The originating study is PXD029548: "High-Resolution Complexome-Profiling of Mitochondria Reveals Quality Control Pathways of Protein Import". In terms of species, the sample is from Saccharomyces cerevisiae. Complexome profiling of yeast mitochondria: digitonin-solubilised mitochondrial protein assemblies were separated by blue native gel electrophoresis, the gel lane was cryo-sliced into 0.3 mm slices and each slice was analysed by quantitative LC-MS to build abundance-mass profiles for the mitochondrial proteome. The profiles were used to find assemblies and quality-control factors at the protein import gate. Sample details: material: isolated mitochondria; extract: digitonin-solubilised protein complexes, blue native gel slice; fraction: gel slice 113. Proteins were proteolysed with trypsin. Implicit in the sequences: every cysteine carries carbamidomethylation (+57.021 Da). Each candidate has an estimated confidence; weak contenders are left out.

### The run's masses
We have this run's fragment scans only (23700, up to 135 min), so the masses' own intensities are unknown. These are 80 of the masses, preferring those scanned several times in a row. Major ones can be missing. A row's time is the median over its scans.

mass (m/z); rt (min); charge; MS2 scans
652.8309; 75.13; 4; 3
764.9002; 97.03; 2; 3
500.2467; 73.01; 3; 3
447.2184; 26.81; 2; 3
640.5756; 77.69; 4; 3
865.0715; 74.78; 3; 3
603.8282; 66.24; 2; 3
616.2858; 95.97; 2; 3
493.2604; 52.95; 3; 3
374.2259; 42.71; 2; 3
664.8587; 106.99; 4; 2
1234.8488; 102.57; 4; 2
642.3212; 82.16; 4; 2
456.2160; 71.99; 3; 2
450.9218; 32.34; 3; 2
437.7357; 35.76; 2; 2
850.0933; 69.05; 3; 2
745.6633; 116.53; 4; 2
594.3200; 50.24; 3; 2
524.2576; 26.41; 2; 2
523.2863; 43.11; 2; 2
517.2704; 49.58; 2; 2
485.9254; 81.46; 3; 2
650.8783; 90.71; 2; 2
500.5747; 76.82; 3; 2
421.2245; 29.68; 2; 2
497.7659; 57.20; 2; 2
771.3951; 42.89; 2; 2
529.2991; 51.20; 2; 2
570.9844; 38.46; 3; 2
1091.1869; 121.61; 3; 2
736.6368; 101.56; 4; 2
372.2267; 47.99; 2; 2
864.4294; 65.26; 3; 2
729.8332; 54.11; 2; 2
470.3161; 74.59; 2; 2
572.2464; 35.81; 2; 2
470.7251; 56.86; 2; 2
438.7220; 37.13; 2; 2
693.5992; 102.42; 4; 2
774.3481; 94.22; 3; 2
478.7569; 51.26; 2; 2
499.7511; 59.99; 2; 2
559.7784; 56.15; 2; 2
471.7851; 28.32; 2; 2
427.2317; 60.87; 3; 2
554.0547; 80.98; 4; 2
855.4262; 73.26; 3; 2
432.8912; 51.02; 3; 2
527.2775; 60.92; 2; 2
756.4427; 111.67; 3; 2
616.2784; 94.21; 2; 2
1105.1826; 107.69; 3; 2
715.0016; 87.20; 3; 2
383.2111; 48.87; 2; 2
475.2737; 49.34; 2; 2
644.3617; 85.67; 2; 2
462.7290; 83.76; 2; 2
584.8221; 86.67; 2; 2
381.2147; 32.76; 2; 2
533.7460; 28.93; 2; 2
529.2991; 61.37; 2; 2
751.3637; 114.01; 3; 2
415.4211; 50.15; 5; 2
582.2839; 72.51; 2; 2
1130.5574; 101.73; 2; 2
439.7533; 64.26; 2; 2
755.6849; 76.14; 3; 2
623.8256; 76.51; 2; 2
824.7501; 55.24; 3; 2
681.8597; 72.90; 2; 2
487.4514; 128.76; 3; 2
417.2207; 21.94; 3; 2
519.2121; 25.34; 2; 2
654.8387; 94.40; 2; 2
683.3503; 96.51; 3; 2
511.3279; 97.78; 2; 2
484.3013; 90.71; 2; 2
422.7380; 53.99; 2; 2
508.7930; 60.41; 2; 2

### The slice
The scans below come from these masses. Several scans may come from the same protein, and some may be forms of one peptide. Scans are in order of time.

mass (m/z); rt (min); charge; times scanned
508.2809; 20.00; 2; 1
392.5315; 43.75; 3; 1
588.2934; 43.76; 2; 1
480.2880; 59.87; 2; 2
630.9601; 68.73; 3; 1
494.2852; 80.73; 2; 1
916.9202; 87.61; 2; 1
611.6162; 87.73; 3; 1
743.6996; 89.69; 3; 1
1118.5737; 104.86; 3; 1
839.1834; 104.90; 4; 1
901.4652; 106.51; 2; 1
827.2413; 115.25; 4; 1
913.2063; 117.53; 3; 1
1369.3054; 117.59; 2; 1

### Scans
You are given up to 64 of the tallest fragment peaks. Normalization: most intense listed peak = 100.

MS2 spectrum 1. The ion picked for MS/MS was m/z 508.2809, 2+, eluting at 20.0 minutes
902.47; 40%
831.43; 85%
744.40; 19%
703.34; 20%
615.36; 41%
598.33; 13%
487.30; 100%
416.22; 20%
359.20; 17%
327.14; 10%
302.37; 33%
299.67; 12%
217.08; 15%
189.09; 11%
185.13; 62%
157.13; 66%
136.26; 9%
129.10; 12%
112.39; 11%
Labelled peaks: 831.43 is y6; 157.13 is a2; 185.13 is b2; 902.47 is y7; 416.22 is y6^2+
Candidates:
1. LALREEER: likely
From: Protein MAK16 (MAK16, P10962), if the peptide is right

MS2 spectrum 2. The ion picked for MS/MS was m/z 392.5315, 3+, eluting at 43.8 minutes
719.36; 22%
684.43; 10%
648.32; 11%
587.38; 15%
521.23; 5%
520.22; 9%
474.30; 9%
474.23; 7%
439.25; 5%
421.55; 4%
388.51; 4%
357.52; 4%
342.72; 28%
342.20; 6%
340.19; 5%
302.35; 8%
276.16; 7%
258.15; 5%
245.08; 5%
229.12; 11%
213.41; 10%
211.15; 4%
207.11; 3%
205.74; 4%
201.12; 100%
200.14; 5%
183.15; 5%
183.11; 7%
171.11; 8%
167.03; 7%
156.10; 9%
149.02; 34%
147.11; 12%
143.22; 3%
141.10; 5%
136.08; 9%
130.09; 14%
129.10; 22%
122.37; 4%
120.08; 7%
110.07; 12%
Labelled peaks: 201.12 is a2; 129.10 is y1-H2O; 719.36 is y6; 130.09 is y1-NH3; 147.11 is y1; 229.12 is b2; 648.32 is y5; 520.22 is y4; 276.16 is y2; 342.20 is int IDL; 200.14 is int AK; 258.15 is y2-H2O
Candidates:
1. DIDLAKDEEK: confident
From: Mitochondrial import inner membrane translocase subunit TIM54 (TIM54, P47045)

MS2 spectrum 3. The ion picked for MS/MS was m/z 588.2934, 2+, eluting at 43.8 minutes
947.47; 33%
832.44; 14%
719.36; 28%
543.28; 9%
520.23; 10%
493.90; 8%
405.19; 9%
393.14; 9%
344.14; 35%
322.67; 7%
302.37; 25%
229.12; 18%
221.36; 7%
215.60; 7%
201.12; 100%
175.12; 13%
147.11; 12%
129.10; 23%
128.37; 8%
The same neutral mass as scan 2, at another charge and at about the same time. The peaks in common include that scan's b2, y1, y4 and y6.
Labelled peaks: 201.12 is a2; 344.14 is b3; 947.47 is y8; 719.36 is y6; 129.10 is y1-H2O; 229.12 is b2; 832.44 is y7; 147.11 is y1; 520.23 is y4; 405.19 is y3
Candidates:
1. DIDLAKDEEK: confident
From: Mitochondrial import inner membrane translocase subunit TIM54 (TIM54, P47045)

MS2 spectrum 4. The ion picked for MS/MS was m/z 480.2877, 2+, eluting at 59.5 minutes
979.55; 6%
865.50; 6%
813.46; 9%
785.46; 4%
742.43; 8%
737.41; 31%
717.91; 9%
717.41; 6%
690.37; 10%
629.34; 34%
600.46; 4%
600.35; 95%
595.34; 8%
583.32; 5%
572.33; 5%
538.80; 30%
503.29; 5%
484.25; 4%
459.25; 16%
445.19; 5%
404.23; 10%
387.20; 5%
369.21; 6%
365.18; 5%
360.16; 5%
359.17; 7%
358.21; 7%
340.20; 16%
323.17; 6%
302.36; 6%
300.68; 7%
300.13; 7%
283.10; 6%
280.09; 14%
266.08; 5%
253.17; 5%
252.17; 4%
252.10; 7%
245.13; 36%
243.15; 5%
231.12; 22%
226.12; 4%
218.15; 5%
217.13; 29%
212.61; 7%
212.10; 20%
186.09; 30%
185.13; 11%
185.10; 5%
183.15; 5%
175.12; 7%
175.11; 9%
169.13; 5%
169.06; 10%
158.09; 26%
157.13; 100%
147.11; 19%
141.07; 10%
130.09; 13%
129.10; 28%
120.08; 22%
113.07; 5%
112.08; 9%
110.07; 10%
Labelled peaks: 629.34 is b5; 129.10 is y1-H2O; 120.08 is imm(F); 147.11 is y1; 130.09 is y1-NH3; 813.46 is b7; 742.43 is b6; 253.17 is b2-NH3; 218.15 is y2
Candidates:
1. IRPFDIAK: probable
From: Mitochondrial import inner membrane translocase subunit TIM54 (TIM54, P47045)
Looks chimeric with: AINANPFLPNKHPVTQR/4 at m/z 480.02, with 175.12 is y1; 185.13 is b2; 404.23 is y3; 484.25 is b5; 503.29 is y4; 600.35 is y5; 737.41 is y6; 865.50 is y7

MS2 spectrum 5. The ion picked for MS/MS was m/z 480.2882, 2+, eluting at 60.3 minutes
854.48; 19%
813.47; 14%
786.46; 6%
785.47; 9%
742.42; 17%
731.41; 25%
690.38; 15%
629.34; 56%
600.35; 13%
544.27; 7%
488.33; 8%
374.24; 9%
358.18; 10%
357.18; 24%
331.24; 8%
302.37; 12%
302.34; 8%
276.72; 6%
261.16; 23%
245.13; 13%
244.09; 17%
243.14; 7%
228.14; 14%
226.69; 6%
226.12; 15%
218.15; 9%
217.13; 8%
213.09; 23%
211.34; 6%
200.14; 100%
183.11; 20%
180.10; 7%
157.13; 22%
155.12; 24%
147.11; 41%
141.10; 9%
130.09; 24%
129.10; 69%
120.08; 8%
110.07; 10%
The same precursor as scan 4. Recurring here: scan 4's b5, b6, b7, y1 and y2.
Labelled peaks: 200.14 is y2-H2O; 129.10 is y1-H2O; 629.34 is b5; 147.11 is y1; 130.09 is y1-NH3; 742.42 is b6; 690.38 is y6; 813.47 is b7; 785.47 is a7; 218.15 is y2; 331.24 is y3; 120.08 is imm(F)
Candidates:
1. IRPFDIAK: probable
From: Mitochondrial import inner membrane translocase subunit TIM54 (TIM54, P47045)

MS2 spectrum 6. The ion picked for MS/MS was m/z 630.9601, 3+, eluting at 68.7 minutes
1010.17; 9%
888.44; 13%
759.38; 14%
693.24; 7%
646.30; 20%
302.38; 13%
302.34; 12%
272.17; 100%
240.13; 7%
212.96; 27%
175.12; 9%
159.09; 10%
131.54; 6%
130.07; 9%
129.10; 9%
Labelled peaks: 272.17 is y2; 646.30 is y5; 759.38 is y6; 159.09 is imm(W); 175.12 is y1; 240.13 is b2-H2O
Candidates:
1. EKNSEWTQELVCDPR: probable
From: Mitochondrial import inner membrane translocase subunit TIM54 (TIM54, P47045)

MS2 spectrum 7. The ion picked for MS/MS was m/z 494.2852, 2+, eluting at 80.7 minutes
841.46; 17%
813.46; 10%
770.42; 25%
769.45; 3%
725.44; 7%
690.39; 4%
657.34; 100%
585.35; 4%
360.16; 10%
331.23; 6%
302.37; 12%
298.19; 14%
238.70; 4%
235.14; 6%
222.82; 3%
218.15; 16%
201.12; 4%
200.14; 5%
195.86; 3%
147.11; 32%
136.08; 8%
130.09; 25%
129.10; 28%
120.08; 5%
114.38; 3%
Relative to scan 5, this peptide measures about 27.99 Da heavier. The peaks in common include scan 5's y1, y2, y3 and y6. Shifted by that mass: that scan's b5 to 657.34, b6 to 770.42, b7 to 841.46.
Labelled peaks: 657.34 is b5; 147.11 is y1; 129.10 is y1-H2O; 130.09 is y1-NH3; 770.42 is b6; 841.46 is b7; 218.15 is y2; 298.19 is b2; 813.46 is a7; 360.16 is int PFD; 331.23 is y3; 120.08 is imm(F); 200.14 is y2-H2O; 690.39 is y6; 201.12 is y2-NH3
Candidates:
1. [+27.9949]-IRPFDIAK: probable
From: Mitochondrial import inner membrane translocase subunit TIM54 (TIM54, P47045)

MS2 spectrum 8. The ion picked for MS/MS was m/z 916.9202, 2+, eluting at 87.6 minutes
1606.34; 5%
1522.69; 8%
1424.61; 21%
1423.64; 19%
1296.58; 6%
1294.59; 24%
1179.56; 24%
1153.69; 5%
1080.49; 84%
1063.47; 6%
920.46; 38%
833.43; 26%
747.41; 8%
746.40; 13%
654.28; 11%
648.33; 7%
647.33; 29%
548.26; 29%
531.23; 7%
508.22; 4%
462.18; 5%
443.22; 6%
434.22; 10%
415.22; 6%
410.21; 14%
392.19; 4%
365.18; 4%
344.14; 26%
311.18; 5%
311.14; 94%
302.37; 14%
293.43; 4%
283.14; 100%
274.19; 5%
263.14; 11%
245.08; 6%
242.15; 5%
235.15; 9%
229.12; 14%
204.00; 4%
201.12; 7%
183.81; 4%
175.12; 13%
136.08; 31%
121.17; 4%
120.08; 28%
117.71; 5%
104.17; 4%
Labelled peaks: 283.14 is a2; 311.14 is b2; 1080.49 is y9; 920.46 is y8; 136.08 is imm(Y); 548.26 is y4; 647.33 is y5; 120.08 is imm(F); 344.14 is int VED; 833.43 is y7; 1294.59 is y11; 1179.56 is y10; 1423.64 is y12; 410.21 is b3; 229.12 is int VE; 746.40 is y6; 175.12 is y1; 654.28 is b5; 263.14 is int YV; 434.22 is y3; 235.15 is int YV-CO; 1522.69 is y13; 531.23 is y4-NH3; 201.12 is int VE-CO; 1063.47 is y9-NH3; 245.08 is int ED; 274.19 is y2
Candidates:
1. FYVEDVCSSVVNCVR: confident
From: Mitochondrial import inner membrane translocase subunit TIM54 (TIM54, P47045)

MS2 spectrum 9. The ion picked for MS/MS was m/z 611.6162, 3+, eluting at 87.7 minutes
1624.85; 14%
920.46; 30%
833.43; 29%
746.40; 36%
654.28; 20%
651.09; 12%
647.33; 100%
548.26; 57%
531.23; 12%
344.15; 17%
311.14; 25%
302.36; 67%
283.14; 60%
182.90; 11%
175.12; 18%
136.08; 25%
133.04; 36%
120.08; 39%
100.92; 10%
The same neutral mass as scan 8, in a different charge state and at about the same time. Recurring here: that scan's b2, b5, y1, y4, y5, y6, y7 and y8.
Labelled peaks: 647.33 is y5; 283.14 is a2; 548.26 is y4; 120.08 is imm(F); 746.40 is y6; 133.04 is imm(C(cam)); 920.46 is y8; 833.43 is y7; 311.14 is b2; 136.08 is imm(Y); 654.28 is b5; 175.12 is y1; 344.15 is int VED; 531.23 is y4-NH3
Candidates:
1. FYVEDVCSSVVNCVR: confident
From: Mitochondrial import inner membrane translocase subunit TIM54 (TIM54, P47045)

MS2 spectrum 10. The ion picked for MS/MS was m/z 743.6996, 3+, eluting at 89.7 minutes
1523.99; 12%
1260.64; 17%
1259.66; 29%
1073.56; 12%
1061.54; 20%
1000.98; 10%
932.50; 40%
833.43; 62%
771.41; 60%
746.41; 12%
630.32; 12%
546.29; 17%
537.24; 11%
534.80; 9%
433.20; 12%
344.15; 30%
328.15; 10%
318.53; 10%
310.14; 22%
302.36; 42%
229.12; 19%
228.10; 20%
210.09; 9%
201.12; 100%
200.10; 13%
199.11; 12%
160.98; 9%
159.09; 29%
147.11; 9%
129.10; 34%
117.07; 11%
Relative to scan 3, this peptide measures about 1053.50 Da heavier. Shared peaks include scan 3's b2, b3 and y1.
Labelled peaks: 201.12 is a2; 771.41 is y6; 129.10 is y1-H2O; 344.15 is b3; 159.09 is imm(W); 229.12 is b2; 1000.98 is y16^2+; 147.11 is y1
Candidates:
1. DIDLAKDEEKDWPQNWVK: possible
From: Mitochondrial import inner membrane translocase subunit TIM54 (TIM54, P47045), if the peptide is right

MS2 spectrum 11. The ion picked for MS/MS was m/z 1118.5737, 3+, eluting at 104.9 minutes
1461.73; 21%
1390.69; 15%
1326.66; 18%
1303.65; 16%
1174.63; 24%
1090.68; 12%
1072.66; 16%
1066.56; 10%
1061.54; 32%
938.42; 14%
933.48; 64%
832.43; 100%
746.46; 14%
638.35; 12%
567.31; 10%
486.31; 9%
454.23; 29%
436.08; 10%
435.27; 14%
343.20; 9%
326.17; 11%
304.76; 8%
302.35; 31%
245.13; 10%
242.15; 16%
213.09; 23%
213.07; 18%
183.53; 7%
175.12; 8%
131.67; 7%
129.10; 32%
Labelled peaks: 832.43 is y7; 933.48 is y8; 1061.54 is y9; 454.23 is int PDLQ; 1174.63 is y10; 213.09 is int PD; 1461.73 is y13; 1326.66 is b11; 242.15 is int LQ; 1303.65 is y11; 1390.69 is y12; 435.27 is y3; 746.46 is b6; 638.35 is int PDLQIA; 326.17 is int PDL; 245.13 is int PF; 567.31 is int PDLQI; 486.31 is b4; 175.12 is y1
Candidates:
1. FLKPFISSDQYPDLQIASELQTPNGEFIR: probable
From: Mitochondrial import inner membrane translocase subunit TIM54 (TIM54, P47045)

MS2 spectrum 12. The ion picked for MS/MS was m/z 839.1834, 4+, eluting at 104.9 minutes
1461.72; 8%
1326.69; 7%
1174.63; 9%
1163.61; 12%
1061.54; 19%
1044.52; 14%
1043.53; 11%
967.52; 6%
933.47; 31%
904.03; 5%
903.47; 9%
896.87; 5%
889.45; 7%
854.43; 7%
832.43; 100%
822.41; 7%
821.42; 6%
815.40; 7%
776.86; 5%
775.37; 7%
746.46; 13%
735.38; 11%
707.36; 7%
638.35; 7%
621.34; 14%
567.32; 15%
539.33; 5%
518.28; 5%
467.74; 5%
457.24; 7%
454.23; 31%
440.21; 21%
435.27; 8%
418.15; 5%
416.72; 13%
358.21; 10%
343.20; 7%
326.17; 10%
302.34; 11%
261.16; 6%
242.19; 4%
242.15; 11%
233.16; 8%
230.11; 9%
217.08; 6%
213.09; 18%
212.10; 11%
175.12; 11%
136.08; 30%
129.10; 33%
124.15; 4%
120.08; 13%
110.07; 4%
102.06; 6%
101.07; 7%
The same neutral mass as scan 11, in a different charge state and at about the same time. Shared peaks include that scan's b11, y1, y3, y7, y8, y9, y10 and y13.
Labelled peaks: 832.43 is y7; 454.23 is int PDLQ; 933.47 is y8; 136.08 is imm(Y); 1061.54 is y9; 213.09 is int PD; 567.32 is int PDLQI; 621.34 is y5; 1044.52 is y9-NH3; 416.72 is y7^2+; 746.46 is b6; 120.08 is imm(F); 1163.61 is b10; 175.12 is y1; 242.15 is int LQ; 212.10 is int PN; 1043.53 is y9-H2O; 735.38 is y6; 326.17 is int PDL; 358.21 is int PFI; 1174.63 is y10; 230.11 is int QT; 233.16 is a2; 435.27 is y3; 1461.72 is y13; 101.07 is imm(Q); 1326.69 is b11; 343.20 is int LQT; 815.40 is y7-NH3; 261.16 is b2; 102.06 is imm(E); 217.08 is int SE; 518.28 is b9^2+; 242.19 is int LK
Candidates:
1. FLKPFISSDQYPDLQIASELQTPNGEFIR: confident
From: Mitochondrial import inner membrane translocase subunit TIM54 (TIM54, P47045)

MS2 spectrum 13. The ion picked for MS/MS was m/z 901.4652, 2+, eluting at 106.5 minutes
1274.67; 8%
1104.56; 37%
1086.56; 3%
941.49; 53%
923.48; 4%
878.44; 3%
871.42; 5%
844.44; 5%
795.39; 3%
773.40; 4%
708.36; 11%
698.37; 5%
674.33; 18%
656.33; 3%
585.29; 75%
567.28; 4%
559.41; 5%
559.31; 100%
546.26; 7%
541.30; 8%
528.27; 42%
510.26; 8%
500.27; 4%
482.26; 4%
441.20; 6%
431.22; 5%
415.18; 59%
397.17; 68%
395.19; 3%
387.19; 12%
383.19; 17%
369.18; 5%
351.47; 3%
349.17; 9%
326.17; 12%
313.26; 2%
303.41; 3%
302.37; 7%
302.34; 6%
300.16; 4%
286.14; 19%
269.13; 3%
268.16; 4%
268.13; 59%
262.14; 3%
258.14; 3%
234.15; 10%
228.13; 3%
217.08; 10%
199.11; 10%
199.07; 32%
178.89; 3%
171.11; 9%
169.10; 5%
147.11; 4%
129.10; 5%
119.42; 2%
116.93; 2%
Labelled peaks: none made
Candidates: unknown

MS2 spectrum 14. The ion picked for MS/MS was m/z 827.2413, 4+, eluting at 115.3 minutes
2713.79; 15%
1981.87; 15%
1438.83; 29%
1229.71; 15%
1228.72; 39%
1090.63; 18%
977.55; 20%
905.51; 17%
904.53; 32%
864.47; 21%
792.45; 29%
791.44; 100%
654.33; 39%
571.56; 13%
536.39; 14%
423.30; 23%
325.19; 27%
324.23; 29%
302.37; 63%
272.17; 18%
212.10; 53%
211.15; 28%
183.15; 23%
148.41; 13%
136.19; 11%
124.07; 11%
Labelled peaks: 791.44 is y7; 212.10 is b2; 654.33 is b6; 1228.72 is y11; 904.53 is y8; 324.23 is int IPL; 1438.83 is y13; 211.15 is int IP; 325.19 is int NIP; 183.15 is int IP-CO; 423.30 is int PLLV; 864.47 is b8; 977.55 is b9; 272.17 is y2; 1090.63 is b10
Candidates:
1. NPNTNIPLLINQPLLVIPIPNLIGFTTIPR: probable
From: Mitochondrial import inner membrane translocase subunit TIM54 (TIM54, P47045)

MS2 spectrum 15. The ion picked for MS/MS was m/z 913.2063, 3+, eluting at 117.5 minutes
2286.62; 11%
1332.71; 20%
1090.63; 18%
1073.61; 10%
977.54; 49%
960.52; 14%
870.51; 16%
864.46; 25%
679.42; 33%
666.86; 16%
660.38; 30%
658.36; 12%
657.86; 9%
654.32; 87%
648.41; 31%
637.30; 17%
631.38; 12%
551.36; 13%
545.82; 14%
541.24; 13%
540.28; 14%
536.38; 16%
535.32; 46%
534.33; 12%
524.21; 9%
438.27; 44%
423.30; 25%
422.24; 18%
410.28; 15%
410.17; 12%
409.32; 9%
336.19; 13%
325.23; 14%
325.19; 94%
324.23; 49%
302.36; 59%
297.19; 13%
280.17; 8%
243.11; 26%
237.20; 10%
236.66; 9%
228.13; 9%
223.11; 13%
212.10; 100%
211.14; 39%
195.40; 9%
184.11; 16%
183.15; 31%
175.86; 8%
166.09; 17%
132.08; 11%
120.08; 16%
Against scan 14, this peptide measures about 568.34 Da lighter. Recurring here: that scan's b2, b6, b8, b9 and b10. Shifted by that mass: scan 14's y8 to 336.19 (y3 here), y11 to 660.38 (y6 here).
Labelled peaks: 212.10 is b2; 325.19 is int NIP; 654.32 is b6; 324.23 is int IPL; 977.54 is b9; 535.32 is int PIPNL; 438.27 is int NIPL; 679.42 is int PLLINQ; 648.41 is int PIPNLI; 660.38 is y6; 423.30 is int PLLV; 864.46 is b8; 422.24 is int PIPN; 1090.63 is b10; 637.30 is b6-NH3; 166.09 is y1; 120.08 is imm(F); 536.38 is int PLLVI; 184.11 is a2; 870.51 is y8; 540.28 is int PNTNI; 960.52 is b9-NH3; 541.24 is b5; 551.36 is int PLLIN; 223.11 is y2; 336.19 is y3; 410.17 is b4-NH3; 1073.61 is b10-NH3; 524.21 is b5-NH3
Candidates:
1. NPNTNIPLLINQPLLVIPIPNLIGF: confident
From: Mitochondrial import inner membrane translocase subunit TIM54 (TIM54, P47045)

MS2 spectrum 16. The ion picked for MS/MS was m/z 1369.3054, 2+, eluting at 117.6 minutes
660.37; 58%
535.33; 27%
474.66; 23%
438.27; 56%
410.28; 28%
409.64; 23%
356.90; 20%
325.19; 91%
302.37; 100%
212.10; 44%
Labelled peaks: none made
Candidates: not identified

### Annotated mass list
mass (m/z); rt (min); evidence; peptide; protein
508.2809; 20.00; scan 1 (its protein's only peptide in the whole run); LALREEER (uncertain); MAK16, if the peptide is right (rests on one peptide)
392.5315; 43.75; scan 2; DIDLAKDEEK; TIM54
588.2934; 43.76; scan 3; DIDLAKDEEK; TIM54
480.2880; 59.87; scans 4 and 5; IRPFDIAK; TIM54
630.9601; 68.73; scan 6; EKNSEWTQELVCDPR; TIM54
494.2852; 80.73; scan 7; [+27.9949]-IRPFDIAK; TIM54
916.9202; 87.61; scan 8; FYVEDVCSSVVNCVR; TIM54
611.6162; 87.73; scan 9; FYVEDVCSSVVNCVR; TIM54
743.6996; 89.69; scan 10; DIDLAKDEEKDWPQNWVK (uncertain); TIM54, if the peptide is right
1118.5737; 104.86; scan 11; FLKPFISSDQYPDLQIASELQTPNGEFIR; TIM54
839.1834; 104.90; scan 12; FLKPFISSDQYPDLQIASELQTPNGEFIR; TIM54
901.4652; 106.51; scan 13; not assigned; -
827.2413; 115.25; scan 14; NPNTNIPLLINQPLLVIPIPNLIGFTTIPR; TIM54
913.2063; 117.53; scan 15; NPNTNIPLLINQPLLVIPIPNLIGF; TIM54
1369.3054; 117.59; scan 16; not assigned; -

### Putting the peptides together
- Scans 2, 3, 4, 5, 6, 7, 8, 9, 11, 12, 14 and 15: 7 peptides of Mitochondrial import inner membrane translocase subunit TIM54 (TIM54, P47045). These scans cover residues 329-387, 397-411, 415-432 and 444-458 of its 478 residues. Scan 10 may belong here too.